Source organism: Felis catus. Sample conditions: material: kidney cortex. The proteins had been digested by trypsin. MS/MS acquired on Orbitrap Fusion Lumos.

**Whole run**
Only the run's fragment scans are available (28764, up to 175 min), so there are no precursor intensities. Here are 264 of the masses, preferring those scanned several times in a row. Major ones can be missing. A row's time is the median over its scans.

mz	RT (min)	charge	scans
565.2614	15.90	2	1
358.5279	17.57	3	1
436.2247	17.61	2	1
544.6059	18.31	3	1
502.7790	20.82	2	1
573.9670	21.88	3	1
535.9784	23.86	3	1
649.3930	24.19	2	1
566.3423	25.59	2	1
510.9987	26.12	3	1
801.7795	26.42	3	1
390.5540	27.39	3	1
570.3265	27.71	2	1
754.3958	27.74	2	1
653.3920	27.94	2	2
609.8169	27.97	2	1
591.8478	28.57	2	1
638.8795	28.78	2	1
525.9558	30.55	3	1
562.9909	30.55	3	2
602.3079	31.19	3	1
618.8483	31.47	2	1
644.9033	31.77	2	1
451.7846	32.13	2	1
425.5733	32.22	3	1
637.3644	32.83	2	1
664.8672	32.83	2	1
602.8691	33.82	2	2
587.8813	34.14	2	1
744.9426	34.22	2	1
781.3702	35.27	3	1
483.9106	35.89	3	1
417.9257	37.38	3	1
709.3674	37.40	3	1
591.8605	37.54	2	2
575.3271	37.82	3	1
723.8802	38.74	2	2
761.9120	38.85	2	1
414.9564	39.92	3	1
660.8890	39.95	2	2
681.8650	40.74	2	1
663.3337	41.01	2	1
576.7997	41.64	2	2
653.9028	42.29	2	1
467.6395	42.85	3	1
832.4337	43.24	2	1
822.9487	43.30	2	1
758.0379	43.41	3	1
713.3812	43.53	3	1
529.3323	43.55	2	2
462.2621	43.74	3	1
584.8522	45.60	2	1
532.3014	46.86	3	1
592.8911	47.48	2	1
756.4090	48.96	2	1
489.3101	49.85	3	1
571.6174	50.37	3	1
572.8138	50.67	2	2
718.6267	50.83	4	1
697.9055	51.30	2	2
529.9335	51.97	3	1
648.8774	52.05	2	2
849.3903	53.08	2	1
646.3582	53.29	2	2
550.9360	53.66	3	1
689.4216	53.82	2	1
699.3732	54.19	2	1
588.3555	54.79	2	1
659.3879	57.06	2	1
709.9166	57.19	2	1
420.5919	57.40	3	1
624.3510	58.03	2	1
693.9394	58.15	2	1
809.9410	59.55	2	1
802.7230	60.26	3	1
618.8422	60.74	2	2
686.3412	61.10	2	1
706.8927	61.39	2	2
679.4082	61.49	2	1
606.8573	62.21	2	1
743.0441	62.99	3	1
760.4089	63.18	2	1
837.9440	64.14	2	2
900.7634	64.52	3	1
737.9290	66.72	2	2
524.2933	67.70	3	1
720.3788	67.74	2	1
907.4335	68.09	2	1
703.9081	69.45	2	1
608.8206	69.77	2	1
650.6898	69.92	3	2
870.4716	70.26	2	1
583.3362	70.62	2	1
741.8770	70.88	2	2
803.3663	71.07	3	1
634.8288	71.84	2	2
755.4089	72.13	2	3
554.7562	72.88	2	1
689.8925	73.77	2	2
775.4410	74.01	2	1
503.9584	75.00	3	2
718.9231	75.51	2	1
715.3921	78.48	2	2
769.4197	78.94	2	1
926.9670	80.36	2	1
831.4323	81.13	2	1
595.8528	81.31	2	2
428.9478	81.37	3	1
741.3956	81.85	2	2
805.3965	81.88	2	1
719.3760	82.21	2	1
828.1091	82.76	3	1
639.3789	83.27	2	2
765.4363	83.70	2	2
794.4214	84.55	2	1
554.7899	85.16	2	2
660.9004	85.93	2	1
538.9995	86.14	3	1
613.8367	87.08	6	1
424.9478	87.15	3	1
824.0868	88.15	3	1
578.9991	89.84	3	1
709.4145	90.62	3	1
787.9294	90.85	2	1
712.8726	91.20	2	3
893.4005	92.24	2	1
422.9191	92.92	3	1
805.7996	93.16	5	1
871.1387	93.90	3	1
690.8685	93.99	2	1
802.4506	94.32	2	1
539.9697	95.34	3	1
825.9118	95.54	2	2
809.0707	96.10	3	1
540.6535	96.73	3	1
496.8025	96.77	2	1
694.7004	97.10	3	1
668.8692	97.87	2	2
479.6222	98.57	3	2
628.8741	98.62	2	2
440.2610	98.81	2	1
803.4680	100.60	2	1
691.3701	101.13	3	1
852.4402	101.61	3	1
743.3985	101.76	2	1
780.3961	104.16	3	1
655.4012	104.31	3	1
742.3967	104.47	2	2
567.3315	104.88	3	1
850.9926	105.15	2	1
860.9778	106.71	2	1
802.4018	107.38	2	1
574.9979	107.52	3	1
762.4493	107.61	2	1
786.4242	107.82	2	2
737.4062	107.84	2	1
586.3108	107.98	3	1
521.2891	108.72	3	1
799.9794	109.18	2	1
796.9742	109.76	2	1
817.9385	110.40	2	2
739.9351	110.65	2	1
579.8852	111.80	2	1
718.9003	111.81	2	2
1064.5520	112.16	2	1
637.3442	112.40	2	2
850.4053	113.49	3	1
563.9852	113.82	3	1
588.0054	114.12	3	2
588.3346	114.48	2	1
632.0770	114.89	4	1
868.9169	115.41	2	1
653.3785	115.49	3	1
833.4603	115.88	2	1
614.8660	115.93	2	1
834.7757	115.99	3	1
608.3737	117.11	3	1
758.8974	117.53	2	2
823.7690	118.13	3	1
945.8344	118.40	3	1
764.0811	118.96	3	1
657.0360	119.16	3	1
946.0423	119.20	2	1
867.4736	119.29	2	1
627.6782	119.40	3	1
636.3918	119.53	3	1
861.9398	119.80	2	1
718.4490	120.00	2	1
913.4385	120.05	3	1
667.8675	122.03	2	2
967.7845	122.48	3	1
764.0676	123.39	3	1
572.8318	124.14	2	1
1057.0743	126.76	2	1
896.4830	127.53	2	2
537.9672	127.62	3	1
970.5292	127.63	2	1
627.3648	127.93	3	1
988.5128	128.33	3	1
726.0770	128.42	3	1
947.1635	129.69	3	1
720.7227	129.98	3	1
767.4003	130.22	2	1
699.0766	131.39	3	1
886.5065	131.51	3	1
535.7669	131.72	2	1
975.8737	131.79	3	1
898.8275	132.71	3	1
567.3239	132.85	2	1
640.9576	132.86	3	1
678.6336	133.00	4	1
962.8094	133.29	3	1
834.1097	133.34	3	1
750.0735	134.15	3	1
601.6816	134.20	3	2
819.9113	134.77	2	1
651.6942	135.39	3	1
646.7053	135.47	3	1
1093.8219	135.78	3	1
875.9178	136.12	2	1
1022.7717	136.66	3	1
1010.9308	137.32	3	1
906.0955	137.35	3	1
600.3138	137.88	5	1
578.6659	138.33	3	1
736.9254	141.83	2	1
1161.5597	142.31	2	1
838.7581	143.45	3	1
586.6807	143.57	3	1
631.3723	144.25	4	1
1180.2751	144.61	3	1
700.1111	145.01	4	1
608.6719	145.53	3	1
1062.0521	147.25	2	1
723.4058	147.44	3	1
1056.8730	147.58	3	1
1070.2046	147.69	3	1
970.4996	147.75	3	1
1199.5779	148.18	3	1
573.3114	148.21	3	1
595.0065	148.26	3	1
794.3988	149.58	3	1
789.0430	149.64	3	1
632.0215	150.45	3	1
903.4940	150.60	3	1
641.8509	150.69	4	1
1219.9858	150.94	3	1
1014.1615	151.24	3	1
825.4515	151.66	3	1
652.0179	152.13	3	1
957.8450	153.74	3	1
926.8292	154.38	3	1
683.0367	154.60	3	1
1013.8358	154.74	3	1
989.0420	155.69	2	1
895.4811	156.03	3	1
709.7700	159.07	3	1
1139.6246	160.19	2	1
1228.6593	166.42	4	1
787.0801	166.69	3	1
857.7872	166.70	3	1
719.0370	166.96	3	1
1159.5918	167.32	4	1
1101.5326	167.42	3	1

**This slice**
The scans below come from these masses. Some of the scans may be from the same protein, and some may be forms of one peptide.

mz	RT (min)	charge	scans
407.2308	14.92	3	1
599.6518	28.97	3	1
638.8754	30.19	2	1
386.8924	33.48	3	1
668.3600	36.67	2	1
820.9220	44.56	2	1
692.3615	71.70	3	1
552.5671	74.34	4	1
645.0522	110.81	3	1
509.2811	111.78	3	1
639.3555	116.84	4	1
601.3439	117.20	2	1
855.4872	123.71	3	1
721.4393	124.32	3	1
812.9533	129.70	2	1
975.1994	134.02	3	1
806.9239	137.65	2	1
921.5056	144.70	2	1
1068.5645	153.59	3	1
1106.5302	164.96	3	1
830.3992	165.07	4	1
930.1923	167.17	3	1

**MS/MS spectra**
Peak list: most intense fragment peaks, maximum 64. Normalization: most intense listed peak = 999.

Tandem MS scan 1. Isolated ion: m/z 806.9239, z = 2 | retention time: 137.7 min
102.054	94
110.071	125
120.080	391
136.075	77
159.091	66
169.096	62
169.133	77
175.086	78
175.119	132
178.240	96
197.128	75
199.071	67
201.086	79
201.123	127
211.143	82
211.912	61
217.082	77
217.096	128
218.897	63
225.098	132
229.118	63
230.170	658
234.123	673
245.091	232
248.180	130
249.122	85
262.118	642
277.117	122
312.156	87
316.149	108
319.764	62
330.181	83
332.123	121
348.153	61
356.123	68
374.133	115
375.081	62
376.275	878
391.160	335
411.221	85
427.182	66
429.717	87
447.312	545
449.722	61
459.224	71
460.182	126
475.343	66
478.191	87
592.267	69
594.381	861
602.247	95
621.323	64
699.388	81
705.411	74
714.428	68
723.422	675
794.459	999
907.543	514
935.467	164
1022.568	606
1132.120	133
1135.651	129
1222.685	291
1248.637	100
Peak annotations: 794.459 is y5, 376.275 is y1, 594.381 is y3, 723.422 is y4, 234.123 is a2, 230.170 is whole tag, 262.118 is b2, 1022.568 is y7, 447.312 is y2, 907.543 is y6, 120.080 is immonium F, 391.160 is b3, 1222.685 is y9, 245.091 is b2-NH3, 1135.651 is y8, 201.123 is int(SL), 460.182 is b4-H2O, 277.117 is int(FE), 374.133 is b3-NH3, 316.149 is int(SLD), 102.054 is immonium E, 478.191 is b4, 249.122 is int(FE-CO), 201.086 is int(AE), 217.082 is int(ES), 705.411 is y4-H2O, 199.071 is int(ES-H2O), 229.118 is int(LD), 348.153 is int(AEF)
Possible sequences:
1) NFESLDLAEFAK(tmt)	0.99
From: FUN14 domain-containing protein 2 (FUNDC2, A0ABI7VTB5)

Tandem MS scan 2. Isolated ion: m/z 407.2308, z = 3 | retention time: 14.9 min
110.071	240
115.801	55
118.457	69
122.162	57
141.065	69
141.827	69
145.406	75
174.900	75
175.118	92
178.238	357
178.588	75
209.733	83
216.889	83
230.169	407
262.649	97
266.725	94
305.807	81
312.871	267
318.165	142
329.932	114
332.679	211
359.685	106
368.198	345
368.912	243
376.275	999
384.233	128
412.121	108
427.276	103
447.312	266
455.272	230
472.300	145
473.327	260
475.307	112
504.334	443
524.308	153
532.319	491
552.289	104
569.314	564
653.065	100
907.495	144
Peak annotations: 376.275 is y1, 569.314 is b5, 504.334 is y3, 230.169 is whole tag, 447.312 is y2, 455.272 is b4, 384.233 is b3, 552.289 is b5-NH3, 427.276 is a4
Possible sequences:
1) RVQANM(ox)GAK(tmt)	0.99
From: methylmalonate-semialdehyde dehydrogenase (CoA acylating) (ALDH6A1, A0ABI8AAA9)

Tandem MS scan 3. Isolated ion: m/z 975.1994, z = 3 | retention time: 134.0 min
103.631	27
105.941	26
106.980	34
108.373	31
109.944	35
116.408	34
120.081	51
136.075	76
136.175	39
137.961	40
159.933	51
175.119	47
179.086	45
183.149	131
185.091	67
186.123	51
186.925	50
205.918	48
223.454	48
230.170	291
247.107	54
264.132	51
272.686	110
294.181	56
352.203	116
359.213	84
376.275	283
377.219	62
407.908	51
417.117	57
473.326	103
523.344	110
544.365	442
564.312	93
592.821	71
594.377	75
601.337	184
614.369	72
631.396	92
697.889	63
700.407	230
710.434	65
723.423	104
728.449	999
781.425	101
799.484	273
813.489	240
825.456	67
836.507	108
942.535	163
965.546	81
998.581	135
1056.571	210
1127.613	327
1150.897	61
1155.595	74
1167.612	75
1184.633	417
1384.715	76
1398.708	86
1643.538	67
Peak annotations: no ion series assigned
Possible sequences: no peptide assigned

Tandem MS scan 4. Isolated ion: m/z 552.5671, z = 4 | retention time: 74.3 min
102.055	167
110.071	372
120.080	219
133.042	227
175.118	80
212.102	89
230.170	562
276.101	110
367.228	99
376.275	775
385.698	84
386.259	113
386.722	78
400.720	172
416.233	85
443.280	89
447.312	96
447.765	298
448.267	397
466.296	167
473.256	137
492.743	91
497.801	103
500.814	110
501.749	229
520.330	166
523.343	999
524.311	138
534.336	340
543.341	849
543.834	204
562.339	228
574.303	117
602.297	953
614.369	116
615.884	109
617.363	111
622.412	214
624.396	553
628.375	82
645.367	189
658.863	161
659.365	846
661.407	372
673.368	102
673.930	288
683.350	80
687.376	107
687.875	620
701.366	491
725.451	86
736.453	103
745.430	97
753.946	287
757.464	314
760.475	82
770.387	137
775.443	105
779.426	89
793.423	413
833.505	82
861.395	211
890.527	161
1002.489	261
Peak annotations: 523.343 is y2, 602.297 is b4, 659.365 is b8(2+), 376.275 is y1, 687.875 is b9(2+), 230.170 is whole tag, 624.396 is y7(2+), 701.366 is b5, 793.423 is b11(2+), 673.930 is y8(2+), 753.946 is y9(2+), 133.042 is immonium C(cam), 120.080 is immonium F, 622.412 is y3, 861.395 is b6, 102.055 is immonium E, 890.527 is y6, 473.256 is b3, 574.303 is a4, 617.363 is int(C(cam)VK(tmt)), 615.884 is y7-NH3(2+), 736.453 is y4, 673.368 is a5, 745.430 is y9-NH3(2+), 212.102 is int(PN), 416.233 is b2, 833.505 is y5, 683.350 is b5-H2O
Possible sequences:
1) (tmt)-GEGEVC(cam)VK(tmt)GPNVFK(tmt)	0.99
From: Long-chain-fatty-acid--CoA ligase (ACSL1, A0ABI7X0L3)

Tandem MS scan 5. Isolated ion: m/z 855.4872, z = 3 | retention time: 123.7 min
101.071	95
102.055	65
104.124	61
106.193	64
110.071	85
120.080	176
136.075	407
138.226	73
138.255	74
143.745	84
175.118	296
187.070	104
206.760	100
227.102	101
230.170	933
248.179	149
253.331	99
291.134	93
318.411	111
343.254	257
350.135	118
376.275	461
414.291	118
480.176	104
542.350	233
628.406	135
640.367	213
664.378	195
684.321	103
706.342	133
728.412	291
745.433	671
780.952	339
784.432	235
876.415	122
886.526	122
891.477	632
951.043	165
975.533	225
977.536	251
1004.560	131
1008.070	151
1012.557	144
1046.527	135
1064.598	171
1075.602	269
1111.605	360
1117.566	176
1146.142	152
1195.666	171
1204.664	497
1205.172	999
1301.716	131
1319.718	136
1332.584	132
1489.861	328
Peak annotations: 230.170 is whole tag, 745.433 is y10(2+), 891.477 is b6, 136.075 is immonium Y, 1111.605 is y17(2+), 780.952 is y11(2+), 1489.861 is y10, 175.118 is y1, 728.412 is b5, 1075.602 is b8, 343.254 is b1, 542.350 is b3, 664.378 is y5, 1064.598 is b15(2+), 1195.666 is b17(2+), 951.043 is b13(2+), 1146.142 is b16(2+), 1008.070 is b14(2+), 1004.560 is b7, 886.526 is b12(2+), 350.135 is int(GEY), 414.291 is b2, 187.070 is int(GE), 227.102 is int(PE), 101.071 is immonium Q, 102.055 is immonium E
Possible sequences:
1) (tmt)-LAQGEYIAPEK(tmt)IENIYVR	0.99
From: Long-chain-fatty-acid--CoA ligase (ACSL1, A0ABI7X0L3)

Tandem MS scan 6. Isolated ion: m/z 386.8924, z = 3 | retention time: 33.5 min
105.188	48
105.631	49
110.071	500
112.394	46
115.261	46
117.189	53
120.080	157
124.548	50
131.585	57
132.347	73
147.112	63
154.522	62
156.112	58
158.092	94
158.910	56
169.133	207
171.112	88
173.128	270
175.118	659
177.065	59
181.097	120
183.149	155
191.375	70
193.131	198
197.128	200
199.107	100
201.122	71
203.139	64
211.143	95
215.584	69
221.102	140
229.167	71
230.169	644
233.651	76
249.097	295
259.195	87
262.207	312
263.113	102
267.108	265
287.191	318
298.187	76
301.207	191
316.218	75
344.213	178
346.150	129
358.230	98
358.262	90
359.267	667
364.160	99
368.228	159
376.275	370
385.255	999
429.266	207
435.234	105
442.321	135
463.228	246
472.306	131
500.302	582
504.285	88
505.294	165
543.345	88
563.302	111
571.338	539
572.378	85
Peak annotations: 385.255 is y3, 175.118 is y1, 110.071 is immonium H, 249.097 is b2-H2O, 267.108 is b2, 463.228 is b4, 193.131 is y3(2+), 368.228 is y3-NH3, 346.150 is b3-H2O, 435.234 is a4, 364.160 is b3, 158.092 is y1-NH3
Possible sequences:
1) EHPVPTLPLR	0.95
From: SH3 domain-containing protein (HCLS1, A0ABI7YSE6)

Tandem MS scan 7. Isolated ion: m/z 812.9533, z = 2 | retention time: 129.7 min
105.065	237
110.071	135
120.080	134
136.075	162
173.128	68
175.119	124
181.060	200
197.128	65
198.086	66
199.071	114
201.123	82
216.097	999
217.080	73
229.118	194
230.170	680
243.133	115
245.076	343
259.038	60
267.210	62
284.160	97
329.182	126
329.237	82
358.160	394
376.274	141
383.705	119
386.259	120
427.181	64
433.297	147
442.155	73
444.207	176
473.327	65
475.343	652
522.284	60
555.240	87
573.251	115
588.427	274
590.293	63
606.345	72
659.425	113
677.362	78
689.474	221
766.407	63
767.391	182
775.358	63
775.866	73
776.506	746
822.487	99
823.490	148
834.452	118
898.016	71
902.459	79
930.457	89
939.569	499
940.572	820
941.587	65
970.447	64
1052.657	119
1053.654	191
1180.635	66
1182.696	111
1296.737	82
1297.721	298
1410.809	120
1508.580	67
Peak annotations: 216.097 is b2, 776.506 is y5, 230.170 is whole tag, 475.343 is y2, 939.569 is y6, 358.160 is int(IDE), 588.427 is y3, 689.474 is y4, 444.207 is b4, 136.075 is immonium Y, 329.182 is b3, 1052.657 is y7, 573.251 is b5, 199.071 is b2-NH3, 659.425 is int(STIK(tmt)), 555.240 is b5-H2O, 198.086 is b2-H2O, 427.181 is b4-NH3
Possible sequences:
1) SQIDELYSTIK(tmt)V	0.99
From: Long-chain-fatty-acid--CoA ligase (ACSL1, A0ABI7X0L3)

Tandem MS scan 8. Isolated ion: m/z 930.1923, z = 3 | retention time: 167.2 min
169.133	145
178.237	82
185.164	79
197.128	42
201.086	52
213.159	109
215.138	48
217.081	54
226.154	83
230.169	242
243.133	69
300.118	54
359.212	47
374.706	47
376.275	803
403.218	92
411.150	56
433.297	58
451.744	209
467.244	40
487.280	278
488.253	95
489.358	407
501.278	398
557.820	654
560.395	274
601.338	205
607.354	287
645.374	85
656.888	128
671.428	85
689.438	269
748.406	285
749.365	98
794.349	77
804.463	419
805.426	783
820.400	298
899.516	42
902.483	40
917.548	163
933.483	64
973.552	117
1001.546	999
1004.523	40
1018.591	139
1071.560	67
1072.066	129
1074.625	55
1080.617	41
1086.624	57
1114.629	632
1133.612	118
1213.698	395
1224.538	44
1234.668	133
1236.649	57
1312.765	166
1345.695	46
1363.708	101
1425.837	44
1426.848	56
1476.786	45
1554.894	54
Peak annotations: 1001.546 is b7, 376.275 is y1, 805.426 is b5, 1114.629 is b8, 804.463 is y5, 489.358 is y2, 1213.698 is b9, 748.406 is b4, 560.395 is y3, 689.438 is y4, 230.169 is whole tag, 601.338 is b3, 1312.765 is b10, 917.548 is y6, 169.133 is int(PV-CO), 1018.591 is y7, 1234.668 is y9, 1133.612 is y8, 973.552 is a7, 213.159 is int(VL), 1363.708 is y10, 488.253 is b2, 671.428 is y4-H2O, 185.164 is int(VL-CO), 243.133 is int(EI), 1426.848 is b11 isotope, 1554.894 is b12, 217.081 is int(TD), 201.086 is int(EA), 215.138 is int(TL), 359.212 is b1, 1345.695 is y10-H2O, 1476.786 is y11, 1425.837 is b11, 197.128 is int(PV), 902.483 is b6
Possible sequences:
1) (tmt)-EEIFGPVLVVLETDTLDEAIK(tmt)	0.99
From: methylmalonate-semialdehyde dehydrogenase (CoA acylating) (ALDH6A1, A0ABI8AAA9)

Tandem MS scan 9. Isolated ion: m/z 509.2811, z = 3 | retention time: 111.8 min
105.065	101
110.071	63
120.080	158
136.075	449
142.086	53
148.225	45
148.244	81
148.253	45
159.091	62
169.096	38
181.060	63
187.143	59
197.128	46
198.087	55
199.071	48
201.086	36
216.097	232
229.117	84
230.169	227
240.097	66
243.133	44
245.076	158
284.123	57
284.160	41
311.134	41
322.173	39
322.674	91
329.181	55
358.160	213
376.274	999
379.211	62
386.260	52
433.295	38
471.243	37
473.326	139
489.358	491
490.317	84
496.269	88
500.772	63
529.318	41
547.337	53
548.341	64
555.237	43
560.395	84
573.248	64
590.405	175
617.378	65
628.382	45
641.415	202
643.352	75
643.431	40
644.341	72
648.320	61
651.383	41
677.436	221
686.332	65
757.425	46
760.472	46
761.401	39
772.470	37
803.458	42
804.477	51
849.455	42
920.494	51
Compared with scan 7, the neutral mass is about 99.07 Da lighter. Recurring here: scan 7's b2, b3 and b5. Shifted by that mass: that scan's y2 to 376.274 (y1 here), y3 to 489.358 (y2 here), y4 to 590.405 (y3 here), y5 to 677.436 (y4 here).
Peak annotations: 376.274 is y1, 489.358 is y2, 136.075 is immonium Y, 216.097 is b2, 230.169 is whole tag, 677.436 is y4, 358.160 is int(IDE), 590.405 is y3, 245.076 is int(DE), 229.117 is int(ID), 686.332 is b6, 573.248 is b5, 329.181 is b3, 198.087 is b2-H2O, 199.071 is b2-NH3, 243.133 is int(EL), 555.237 is b5-H2O, 471.243 is int(IDEL)
Possible sequences:
1) SQIDELYSTIK(tmt)	0.99
From: Long-chain-fatty-acid--CoA ligase (ACSL1, A0ABI7X0L3)

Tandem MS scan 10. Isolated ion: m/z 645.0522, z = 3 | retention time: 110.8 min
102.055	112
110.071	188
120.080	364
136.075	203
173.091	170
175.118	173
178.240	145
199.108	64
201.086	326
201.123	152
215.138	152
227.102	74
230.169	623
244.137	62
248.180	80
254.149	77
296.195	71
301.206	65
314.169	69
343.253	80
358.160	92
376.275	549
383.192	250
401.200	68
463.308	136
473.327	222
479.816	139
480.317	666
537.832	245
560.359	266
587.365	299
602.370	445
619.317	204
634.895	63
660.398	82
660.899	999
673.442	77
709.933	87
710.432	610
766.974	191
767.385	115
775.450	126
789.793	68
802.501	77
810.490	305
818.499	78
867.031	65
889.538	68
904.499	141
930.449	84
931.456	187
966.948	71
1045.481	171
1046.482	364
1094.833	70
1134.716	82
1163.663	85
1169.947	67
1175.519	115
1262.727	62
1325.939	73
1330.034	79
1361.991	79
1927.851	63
Peak annotations: 660.899 is y7(2+), 480.317 is y4(2+), 230.169 is whole tag, 710.432 is y8(2+), 376.275 is y1, 602.370 is y3, 120.080 is immonium F, 201.086 is b2, 810.490 is y10(2+), 587.365 is y6(2+), 383.192 is b4-H2O, 537.832 is y5(2+), 766.974 is y9(2+), 173.091 is a2, 201.123 is int(LS), 102.055 is immonium E, 227.102 is int(PE), 314.169 is b3, 401.200 is b4, 867.031 is y11(2+), 199.108 is int(PE-CO)
Possible sequences:
1) AELSLVFVDK(tmt)PEK(tmt)	0.99
From: Long-chain-fatty-acid--CoA ligase (ACSL1, A0ABI7X0L3)

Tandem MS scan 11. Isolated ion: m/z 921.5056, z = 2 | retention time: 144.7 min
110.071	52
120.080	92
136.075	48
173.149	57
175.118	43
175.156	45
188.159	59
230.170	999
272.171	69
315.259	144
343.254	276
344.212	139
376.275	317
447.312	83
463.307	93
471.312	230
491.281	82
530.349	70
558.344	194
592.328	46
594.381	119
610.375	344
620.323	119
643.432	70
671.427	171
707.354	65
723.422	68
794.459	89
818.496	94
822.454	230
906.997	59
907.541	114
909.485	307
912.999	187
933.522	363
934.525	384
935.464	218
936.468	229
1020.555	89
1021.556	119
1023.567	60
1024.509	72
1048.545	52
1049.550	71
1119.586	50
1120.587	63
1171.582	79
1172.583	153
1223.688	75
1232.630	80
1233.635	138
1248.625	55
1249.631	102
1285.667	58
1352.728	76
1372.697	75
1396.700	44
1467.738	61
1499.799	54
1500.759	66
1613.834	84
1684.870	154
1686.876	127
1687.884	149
Compared with scan 1, the neutral mass is about 229.16 Da heavier. Recurring here: scan 1's y1, y2, y3, y4, y5 and y6. Shifted by that mass: that scan's b2 to 491.281, b3 to 620.323, b4 to 707.354.
Peak annotations: 230.170 is whole tag, 376.275 is y1, 936.468 is b6 isotope, 935.464 is b6, 344.212 is b1, 594.381 is y3, 620.323 is b3, 907.541 is y6, 120.080 is immonium F, 794.459 is y5, 1020.555 is a7, 447.312 is y2, 491.281 is b2, 723.422 is y4, 707.354 is b4, 1120.587 is b8 isotope, 1248.625 is b9, 1048.545 is b7, 1119.586 is b8, 592.328 is a3
Possible sequences:
1) (tmt)-NFESLDLAEFAK(tmt)	0.99
From: FUN14 domain-containing protein 2 (FUNDC2, A0ABI7VTB5)

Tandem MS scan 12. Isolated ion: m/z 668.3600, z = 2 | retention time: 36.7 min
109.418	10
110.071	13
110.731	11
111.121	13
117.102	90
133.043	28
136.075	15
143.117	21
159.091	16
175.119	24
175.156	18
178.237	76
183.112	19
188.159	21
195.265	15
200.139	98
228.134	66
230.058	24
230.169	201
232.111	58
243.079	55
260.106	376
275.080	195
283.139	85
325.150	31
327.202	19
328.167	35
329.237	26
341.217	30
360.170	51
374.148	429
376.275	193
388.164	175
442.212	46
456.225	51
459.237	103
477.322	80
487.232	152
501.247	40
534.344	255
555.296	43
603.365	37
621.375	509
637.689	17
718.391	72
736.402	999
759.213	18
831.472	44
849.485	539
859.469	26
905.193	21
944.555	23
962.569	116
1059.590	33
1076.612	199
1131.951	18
Peak annotations: 736.402 is y5, 849.485 is y6, 621.375 is y4, 374.148 is b3, 260.106 is b2, 534.344 is y3, 230.169 is whole tag, 1076.612 is y8, 275.080 is int(C(cam)N), 376.275 is y1, 388.164 is int(C(cam)NL), 487.232 is b4, 962.569 is y7, 459.237 is a4, 200.139 is int(NL-CO), 477.322 is y2, 718.391 is y5-H2O, 228.134 is int(NL), 232.111 is a2, 831.472 is y6-H2O, 501.247 is int(C(cam)NLI), 603.365 is y4-H2O, 1059.590 is y8-NH3, 341.217 is int(NLI), 133.043 is immonium C(cam), 944.555 is y7-H2O
Possible sequences:
1) VC(cam)NLIDSGTK(tmt)	0.99
From: methylmalonate-semialdehyde dehydrogenase (CoA acylating) (ALDH6A1, A0ABI8AAA9)

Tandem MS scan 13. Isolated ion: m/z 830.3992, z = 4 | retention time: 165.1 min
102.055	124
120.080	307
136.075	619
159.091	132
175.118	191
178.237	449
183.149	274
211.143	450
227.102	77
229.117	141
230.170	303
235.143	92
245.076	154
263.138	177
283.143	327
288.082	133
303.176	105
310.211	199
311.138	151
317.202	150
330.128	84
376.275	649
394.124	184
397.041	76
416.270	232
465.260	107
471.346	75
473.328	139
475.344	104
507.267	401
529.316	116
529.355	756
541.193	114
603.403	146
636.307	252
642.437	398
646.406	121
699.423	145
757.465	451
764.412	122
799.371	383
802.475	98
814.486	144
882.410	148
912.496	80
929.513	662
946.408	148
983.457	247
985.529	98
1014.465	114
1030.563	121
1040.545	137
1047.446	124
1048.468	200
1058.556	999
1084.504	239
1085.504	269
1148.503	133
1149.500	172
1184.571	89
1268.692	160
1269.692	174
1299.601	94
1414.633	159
Peak annotations: 1058.556 is b8, 529.355 is b3, 929.513 is b7, 136.075 is immonium Y, 757.465 is b5, 211.143 is int(PL), 507.267 is y4, 642.437 is b4, 799.371 is y6, 283.143 is int(YF-CO), 120.080 is immonium F, 230.170 is whole tag, 183.149 is int(PL-CO), 1085.504 is y9-CH4SO isotope, 636.307 is y5, 983.457 is y8-CH4SO, 1084.504 is y9-CH4SO, 416.270 is b2, 310.211 is int(PLV), 175.118 is y1, 394.124 is int(YDD), 263.138 is int(VY), 1269.692 is b10 isotope, 1149.500 is y9 isotope, 1268.692 is b10, 245.076 is int(DE), 311.138 is int(YF), 317.202 is b1, 946.408 is y7, 882.410 is y7-CH4SO, 814.486 is b6, 229.117 is int(LD), 1040.545 is b8-H2O, 1148.503 is y9, 288.082 is int(DGD), 102.055 is immonium E, 1047.446 is y8, 1030.563 is a8, 541.193 is int(FYDD), 303.176 is y2, 235.143 is int(VY-CO), 330.128 is int(DDV), 227.102 is int(EP)
Possible sequences:
1) (tmt)-SVLLDGDEPLVYFYDDVTTM(ox)YEGFQR as its M+1 isotope	0.99
From: Long-chain-fatty-acid--CoA ligase (ACSL1, A0ABI7X0L3)

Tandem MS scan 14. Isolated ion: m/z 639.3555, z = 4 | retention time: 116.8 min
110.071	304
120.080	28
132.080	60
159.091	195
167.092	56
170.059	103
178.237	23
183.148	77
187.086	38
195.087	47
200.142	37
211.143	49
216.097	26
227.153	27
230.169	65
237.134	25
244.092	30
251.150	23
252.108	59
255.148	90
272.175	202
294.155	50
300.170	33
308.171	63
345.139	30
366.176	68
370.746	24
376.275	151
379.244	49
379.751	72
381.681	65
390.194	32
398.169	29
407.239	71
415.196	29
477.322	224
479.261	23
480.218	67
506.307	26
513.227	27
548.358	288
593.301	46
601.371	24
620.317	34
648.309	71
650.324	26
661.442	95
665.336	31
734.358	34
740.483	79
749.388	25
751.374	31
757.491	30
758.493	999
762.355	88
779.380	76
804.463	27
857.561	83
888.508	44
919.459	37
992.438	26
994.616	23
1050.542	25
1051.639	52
Peak annotations: 758.493 is y5, 110.071 is immonium H, 548.358 is y3, 477.322 is y2, 272.175 is a2, 159.091 is immonium W, 376.275 is y1, 661.442 is y4, 762.355 is b6-NH3, 857.561 is y6, 740.483 is y5-H2O, 183.148 is int(PL-CO), 779.380 is b6, 379.751 is y5(2+), 407.239 is int(VIGH), 366.176 is int(DIH), 480.218 is int(DIHN), 230.169 is whole tag, 381.681 is b6-NH3(2+), 308.171 is int(IGH), 252.108 is int(HN), 167.092 is int(GH-CO), 1051.639 is y8, 294.155 is int(GHV), 211.143 is int(PL), 195.087 is int(GH), 888.508 is y15(2+), 300.170 is b2, 390.194 is b6(2+), 665.336 is b5, 244.092 is int(NE), 345.139 is int(TNE), 415.196 is b3, 804.463 is y13(2+), 513.227 is int(PATNE), 216.097 is int(TN), 237.134 is int(HV), 370.746 is y5-H2O(2+), 994.616 is y7, 479.261 is int(IDIH), 251.150 is int(IH)
Possible sequences:
1) WIDIHNPATNEVIGHVPLATK(tmt)	0.99
From: methylmalonate-semialdehyde dehydrogenase (CoA acylating) (ALDH6A1, A0ABI8AAA9)

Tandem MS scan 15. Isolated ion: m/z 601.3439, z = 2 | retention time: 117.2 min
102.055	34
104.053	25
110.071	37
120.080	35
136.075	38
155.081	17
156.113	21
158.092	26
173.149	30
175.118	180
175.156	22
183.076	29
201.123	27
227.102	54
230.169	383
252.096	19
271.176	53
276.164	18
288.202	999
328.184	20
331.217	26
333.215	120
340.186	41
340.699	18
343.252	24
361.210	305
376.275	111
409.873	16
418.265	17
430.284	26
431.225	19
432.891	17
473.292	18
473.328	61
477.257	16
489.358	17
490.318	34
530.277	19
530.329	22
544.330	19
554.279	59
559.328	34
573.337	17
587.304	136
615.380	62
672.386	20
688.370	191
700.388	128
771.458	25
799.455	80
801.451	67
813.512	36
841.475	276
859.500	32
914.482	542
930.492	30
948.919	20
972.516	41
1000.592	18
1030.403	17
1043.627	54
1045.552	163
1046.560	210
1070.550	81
Peak annotations: 288.202 is y2, 914.482 is b6, 230.169 is whole tag, 361.210 is b1, 841.475 is y7, 175.118 is y1, 587.304 is b3, 700.388 is b4, 333.215 is a1, 799.455 is b5, 615.380 is y5, 554.279 is int(PELVD), 227.102 is int(PE), 271.176 is y2-NH3, 340.186 is int(PEL), 102.055 is immonium E, 158.092 is y1-NH3, 104.053 is immonium M, 771.458 is a5, 328.184 is int(LVD)
Possible sequences:
1) (tmt)-MPELVDLR	0.98
From: Long-chain-fatty-acid--CoA ligase (ACSL1, A0ABI7X0L3)

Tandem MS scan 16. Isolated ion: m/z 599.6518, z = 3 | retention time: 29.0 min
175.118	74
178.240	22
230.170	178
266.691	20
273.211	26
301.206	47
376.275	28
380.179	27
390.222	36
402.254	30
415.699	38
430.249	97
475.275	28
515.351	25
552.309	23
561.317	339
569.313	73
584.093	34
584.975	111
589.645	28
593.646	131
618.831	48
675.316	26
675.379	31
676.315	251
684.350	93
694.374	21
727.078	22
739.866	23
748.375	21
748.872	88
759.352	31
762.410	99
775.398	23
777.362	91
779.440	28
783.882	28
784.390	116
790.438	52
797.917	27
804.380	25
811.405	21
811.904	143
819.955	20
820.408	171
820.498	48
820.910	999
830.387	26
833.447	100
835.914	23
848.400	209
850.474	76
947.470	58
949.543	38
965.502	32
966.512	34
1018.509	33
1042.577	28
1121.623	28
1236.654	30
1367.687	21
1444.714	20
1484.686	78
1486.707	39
Peak annotations: 561.317 is y8(2+), 676.315 is b4, 848.400 is b6, 230.170 is whole tag, 820.408 is a6, 593.646 is precursor-H2O(3+), 833.447 is y5-NH3, 762.410 is y4-NH3, 430.249 is b2, 684.350 is y10(2+), 777.362 is b5, 748.872 is y11(2+), 850.474 is y5, 175.118 is y1, 947.470 is b7, 618.831 is y9(2+), 301.206 is b1, 949.543 is y6, 390.222 is y4(2+), 1018.509 is b8, 759.352 is b5-H2O, 675.379 is y3-NH3, 402.254 is a2, 1236.654 is y9, 1121.623 is y8, 779.440 is y4, 475.275 is y6(2+), 273.211 is a1, 830.387 is b6-H2O, 515.351 is y2-NH3, 552.309 is y8-H2O(2+), 739.866 is y11-H2O(2+), 1367.687 is y10, 266.691 is y2(2+)
Possible sequences:
1) (tmt)-AEMDTAVASC(cam)K(tmt)R	0.99
From: methylmalonate-semialdehyde dehydrogenase (CoA acylating) (ALDH6A1, A0ABI8AAA9)

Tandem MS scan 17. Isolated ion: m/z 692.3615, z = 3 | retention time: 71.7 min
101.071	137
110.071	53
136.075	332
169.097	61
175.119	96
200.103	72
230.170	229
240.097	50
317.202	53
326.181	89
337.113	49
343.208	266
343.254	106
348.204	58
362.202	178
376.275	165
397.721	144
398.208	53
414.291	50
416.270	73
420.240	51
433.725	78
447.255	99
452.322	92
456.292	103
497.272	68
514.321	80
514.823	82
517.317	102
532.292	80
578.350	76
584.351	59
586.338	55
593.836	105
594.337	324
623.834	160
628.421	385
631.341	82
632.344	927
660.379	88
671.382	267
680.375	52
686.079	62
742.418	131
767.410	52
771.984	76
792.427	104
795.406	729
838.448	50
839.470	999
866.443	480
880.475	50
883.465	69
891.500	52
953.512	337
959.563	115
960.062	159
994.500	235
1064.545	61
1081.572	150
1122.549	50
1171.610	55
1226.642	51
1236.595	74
Peak annotations: 839.470 is y8, 632.344 is b4, 795.406 is b5, 866.443 is b6, 953.512 is y9, 136.075 is immonium Y, 671.382 is y6, 343.208 is y3, 994.500 is b7, 230.170 is whole tag, 1081.572 is y10, 101.071 is immonium Q, 742.418 is y7, 456.292 is y4, 517.317 is b3, 175.119 is y1, 326.181 is y3-NH3, 1236.595 is b9, 416.270 is b2, 200.103 is int(AQ), 497.272 is int(PASQL), 1064.545 is y10-NH3, 169.097 is int(PA), 584.351 is y5, 317.202 is b1, 767.410 is a5, 420.240 is y8(2+), 838.448 is a6, 1122.549 is b8
Possible sequences:
1) (tmt)-SVTDYAQQNPASQLPAR	0.99
From: a variant or close relative of Unconventional myosin-VI (MYO6, A0ABI7XDY8)

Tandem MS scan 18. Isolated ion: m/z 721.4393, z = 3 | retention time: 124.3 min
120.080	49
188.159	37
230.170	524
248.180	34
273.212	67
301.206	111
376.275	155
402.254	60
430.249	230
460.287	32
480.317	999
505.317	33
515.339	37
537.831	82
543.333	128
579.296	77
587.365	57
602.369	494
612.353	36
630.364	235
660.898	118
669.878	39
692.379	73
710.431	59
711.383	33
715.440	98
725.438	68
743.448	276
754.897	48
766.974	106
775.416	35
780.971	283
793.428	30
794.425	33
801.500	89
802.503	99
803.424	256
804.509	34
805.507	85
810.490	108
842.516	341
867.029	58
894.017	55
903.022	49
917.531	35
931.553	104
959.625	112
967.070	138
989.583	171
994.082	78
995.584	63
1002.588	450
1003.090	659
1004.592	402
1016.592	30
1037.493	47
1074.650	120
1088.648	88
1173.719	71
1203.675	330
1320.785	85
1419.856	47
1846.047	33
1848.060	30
Relative to scan 10, this peptide measures about 229.16 Da heavier. Shared peaks include that scan's y4(2+), y5(2+), y6(2+), y7(2+), y8(2+), y9(2+), y10(2+) and y11(2+). Moved by the same mass: scan 10's b2 to 430.249, b3 to 543.333, b4 to 630.364.
Peak annotations: 480.317 is y4(2+), 230.170 is whole tag, 602.369 is y3, 842.516 is b6, 1203.675 is b9, 780.971 is b10(2+), 743.448 is b5, 630.364 is b4, 430.249 is b2, 989.583 is b7, 376.275 is y1, 543.333 is b3, 1074.650 is y5, 660.898 is y7(2+), 959.625 is y4, 301.206 is b1, 810.490 is y10(2+), 766.974 is y9(2+), 931.553 is y12(2+), 715.440 is precursor-H2O(3+), 1088.648 is b8, 1320.785 is y7, 537.831 is y5(2+), 1173.719 is y6, 725.438 is b5-H2O, 273.212 is a1, 402.254 is a2, 710.431 is y8(2+), 867.029 is y11(2+), 587.365 is y6(2+), 894.017 is b12(2+), 120.080 is immonium F, 1419.856 is y8, 515.339 is a3, 612.353 is b4-H2O, 505.317 is y2
Possible sequences:
1) (tmt)-AELSLVFVDK(tmt)PEK(tmt)	0.99
From: Long-chain-fatty-acid--CoA ligase (ACSL1, A0ABI7X0L3)

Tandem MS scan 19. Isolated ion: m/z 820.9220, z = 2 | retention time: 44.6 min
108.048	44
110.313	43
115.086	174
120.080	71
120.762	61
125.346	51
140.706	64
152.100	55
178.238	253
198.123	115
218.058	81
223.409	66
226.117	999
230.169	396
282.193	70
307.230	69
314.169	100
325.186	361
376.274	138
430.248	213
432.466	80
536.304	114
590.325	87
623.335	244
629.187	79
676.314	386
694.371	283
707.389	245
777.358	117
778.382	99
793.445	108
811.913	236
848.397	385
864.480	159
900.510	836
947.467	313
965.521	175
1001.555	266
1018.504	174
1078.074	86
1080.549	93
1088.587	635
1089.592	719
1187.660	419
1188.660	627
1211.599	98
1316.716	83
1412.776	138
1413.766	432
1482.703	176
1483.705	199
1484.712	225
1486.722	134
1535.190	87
Compared with scan 16, the neutral mass is about 156.10 Da lighter. Shared peaks include that scan's b2, b4, b5, b6, b7 and b8. Moved by the same mass: scan 16's y4 to 623.335 (y3 here), y5 to 694.371 (y4 here), y6 to 793.445 (y5 here), y8 to 965.521 (y7 here), y9 to 1080.549 (y8 here).
Peak annotations: 230.169 is whole tag, 676.314 is b4, 848.397 is b6, 947.467 is b7, 694.371 is y4, 623.335 is y3, 811.913 is precursor-H2O(2+), 430.248 is b2, 965.521 is y7, 1018.504 is b8, 864.480 is y6, 376.274 is y1, 777.358 is b5, 536.304 is y2, 793.445 is y5, 1211.599 is y9, 1080.549 is y8
Possible sequences:
1) (tmt)-AEMDTAVASC(cam)K(tmt)	0.99
From: methylmalonate-semialdehyde dehydrogenase (CoA acylating) (ALDH6A1, A0ABI8AAA9)

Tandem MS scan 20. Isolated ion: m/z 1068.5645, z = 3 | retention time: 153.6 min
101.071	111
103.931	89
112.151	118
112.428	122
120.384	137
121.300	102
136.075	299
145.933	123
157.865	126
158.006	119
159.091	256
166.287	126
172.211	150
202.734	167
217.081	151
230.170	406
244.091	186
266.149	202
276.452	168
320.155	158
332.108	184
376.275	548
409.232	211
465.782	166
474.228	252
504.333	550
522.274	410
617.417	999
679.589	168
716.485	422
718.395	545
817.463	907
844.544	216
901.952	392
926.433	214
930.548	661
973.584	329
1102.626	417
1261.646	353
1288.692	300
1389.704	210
Peak annotations: 617.417 is y3, 817.463 is b5, 930.548 is b6, 504.333 is y2, 376.275 is y1, 718.395 is b4, 716.485 is y4, 1102.626 is y7, 522.274 is b2, 230.170 is whole tag, 1261.646 is b9, 973.584 is y6, 136.075 is immonium Y, 159.091 is immonium W, 844.544 is y5, 1389.704 is b10, 244.091 is int(DQ), 332.108 is int(TDD), 217.081 is int(TD), 101.071 is immonium Q
Possible sequences:
1) (tmt)-YEPVVLTDDQVDQALWEEQVLQK(tmt)	0.99
From: Translocase of inner mitochondrial membrane 29 (TIMM29, A0ABI8AM58)

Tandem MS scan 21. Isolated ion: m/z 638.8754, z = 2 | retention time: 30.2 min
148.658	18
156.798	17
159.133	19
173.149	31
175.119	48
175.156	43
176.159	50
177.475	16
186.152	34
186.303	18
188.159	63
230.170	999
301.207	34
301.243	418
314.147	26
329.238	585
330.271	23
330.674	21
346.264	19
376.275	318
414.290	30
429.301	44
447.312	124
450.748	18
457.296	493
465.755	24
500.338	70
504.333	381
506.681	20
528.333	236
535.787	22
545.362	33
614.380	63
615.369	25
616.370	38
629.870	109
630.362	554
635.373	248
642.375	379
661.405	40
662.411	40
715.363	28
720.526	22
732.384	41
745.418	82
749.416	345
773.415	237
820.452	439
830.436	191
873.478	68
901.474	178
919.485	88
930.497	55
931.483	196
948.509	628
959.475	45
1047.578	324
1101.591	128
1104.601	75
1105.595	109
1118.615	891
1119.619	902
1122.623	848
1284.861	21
Against scan 2, the neutral mass is about 57.07 Da heavier. The peaks in common include that scan's y1, y2 and y3.
Peak annotations: 230.170 is whole tag, 948.509 is y7, 329.238 is b1, 630.362 is precursor-NH3(2+), 457.296 is b2, 820.452 is y6, 301.243 is a1, 504.333 is y3, 642.375 is b4, 749.416 is y5, 376.275 is y1, 635.373 is y4, 773.415 is b5, 528.333 is b3, 931.483 is y7-NH3, 830.436 is b6, 901.474 is b7, 447.312 is y2, 629.870 is precursor-H2O(2+), 745.418 is a5, 500.338 is a3, 873.478 is a7, 614.380 is a4, 429.301 is a2, 732.384 is y5-NH3, 314.147 is int(QAN)
Possible sequences:
1) (tmt)-VQANMGAK(tmt)	0.99
From: methylmalonate-semialdehyde dehydrogenase (CoA acylating) (ALDH6A1, A0ABI8AAA9)

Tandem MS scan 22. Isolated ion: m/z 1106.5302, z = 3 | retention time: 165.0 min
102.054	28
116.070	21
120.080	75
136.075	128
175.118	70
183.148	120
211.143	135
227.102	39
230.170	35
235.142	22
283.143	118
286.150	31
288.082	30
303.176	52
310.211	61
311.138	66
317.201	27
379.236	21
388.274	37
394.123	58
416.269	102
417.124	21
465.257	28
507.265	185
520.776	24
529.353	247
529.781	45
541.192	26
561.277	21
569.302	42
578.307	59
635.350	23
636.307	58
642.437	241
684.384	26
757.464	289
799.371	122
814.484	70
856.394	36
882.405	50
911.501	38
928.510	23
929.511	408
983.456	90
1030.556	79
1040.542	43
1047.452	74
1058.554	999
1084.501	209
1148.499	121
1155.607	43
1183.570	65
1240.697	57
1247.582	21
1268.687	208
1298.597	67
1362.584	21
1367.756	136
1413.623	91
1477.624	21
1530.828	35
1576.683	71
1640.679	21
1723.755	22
Peak annotations: 1058.554 is b8, 929.511 is b7, 757.464 is b5, 529.353 is b3, 642.437 is b4, 1084.501 is y9-CH4SO, 1268.687 is b10, 507.265 is y4, 1367.756 is b11, 211.143 is int(PL), 136.075 is immonium Y, 799.371 is y6, 1148.499 is y9, 183.148 is int(PL-CO), 283.143 is int(YF-CO), 416.269 is b2, 1413.623 is y12-CH4SO, 983.456 is y8-CH4SO, 1030.556 is a8, 120.080 is immonium F, 1047.452 is y8, 1576.683 is y13-CH4SO, 175.118 is y1, 814.484 is b6, 1298.597 is y11-CH4SO, 311.138 is int(YF), 1183.570 is y10-CH4SO, 310.211 is int(PLV), 394.123 is int(YDD), 636.307 is y5, 1240.697 is a10, 303.176 is y2, 882.405 is y7-CH4SO, 1155.607 is b9, 1040.542 is b8-H2O, 227.102 is int(EP), 911.501 is b7-H2O, 388.274 is a2, 1530.828 is b12, 230.170 is whole tag, 286.150 is y2-NH3, 288.082 is int(DGD), 102.054 is immonium E, 317.201 is b1, 541.192 is int(FYDD), 1723.755 is y14-CH4SO, 1362.584 is y11, 1640.679 is y13, 1477.624 is y12, 417.124 is int(DGDE)
Possible sequences:
1) (tmt)-SVLLDGDEPLVYFYDDVTTM(ox)YEGFQR	0.99
From: Long-chain-fatty-acid--CoA ligase (ACSL1, A0ABI7X0L3)

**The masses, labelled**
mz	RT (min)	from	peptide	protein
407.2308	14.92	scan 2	RVQANM(ox)GAK(tmt)	ALDH6A1
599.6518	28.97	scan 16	(tmt)-AEMDTAVASC(cam)K(tmt)R	ALDH6A1
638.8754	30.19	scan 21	(tmt)-VQANMGAK(tmt)	ALDH6A1
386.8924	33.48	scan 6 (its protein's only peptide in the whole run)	EHPVPTLPLR	HCLS1 (rests on one peptide)
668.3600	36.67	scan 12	VC(cam)NLIDSGTK(tmt)	ALDH6A1
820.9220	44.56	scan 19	(tmt)-AEMDTAVASC(cam)K(tmt)	ALDH6A1
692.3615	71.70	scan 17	(tmt)-SVTDYAQQNPASQLPAR	a variant or close relative of MYO6
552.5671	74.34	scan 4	(tmt)-GEGEVC(cam)VK(tmt)GPNVFK(tmt)	ACSL1
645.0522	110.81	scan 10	AELSLVFVDK(tmt)PEK(tmt)	ACSL1
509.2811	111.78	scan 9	SQIDELYSTIK(tmt)	ACSL1
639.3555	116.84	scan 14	WIDIHNPATNEVIGHVPLATK(tmt)	ALDH6A1
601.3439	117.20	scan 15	(tmt)-MPELVDLR	ACSL1
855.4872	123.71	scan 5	(tmt)-LAQGEYIAPEK(tmt)IENIYVR	ACSL1
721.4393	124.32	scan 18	(tmt)-AELSLVFVDK(tmt)PEK(tmt)	ACSL1
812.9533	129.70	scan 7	SQIDELYSTIK(tmt)V	ACSL1
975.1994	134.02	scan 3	unknown	-
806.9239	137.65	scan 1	NFESLDLAEFAK(tmt)	FUNDC2
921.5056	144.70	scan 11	(tmt)-NFESLDLAEFAK(tmt)	FUNDC2
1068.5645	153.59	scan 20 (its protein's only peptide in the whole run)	(tmt)-YEPVVLTDDQVDQALWEEQVLQK(tmt)	TIMM29 (rests on one peptide)
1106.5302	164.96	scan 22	(tmt)-SVLLDGDEPLVYFYDDVTTM(ox)YEGFQR	ACSL1
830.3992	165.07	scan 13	(tmt)-SVLLDGDEPLVYFYDDVTTM(ox)YEGFQR as its M+1 isotope	ACSL1
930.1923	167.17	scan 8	(tmt)-EEIFGPVLVVLETDTLDEAIK(tmt)	ALDH6A1

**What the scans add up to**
- Scans 2, 8, 12, 14, 16, 19 and 21: 7 peptides of methylmalonate-semialdehyde dehydrogenase (CoA acylating) (ALDH6A1, A0ABI8AAA9). These scans cover residues 91-123, 314-322, 402-411 and 451-471 of its 570 residues.
- Scans 4, 5, 7, 9, 10, 13, 15, 18 and 22: 7 peptides of Long-chain-fatty-acid--CoA ligase (ACSL1, A0ABI7X0L3). These scans cover residues 12-19, 73-98, 193-205, 504-517, 562-579 and 687-698 of its 698 residues.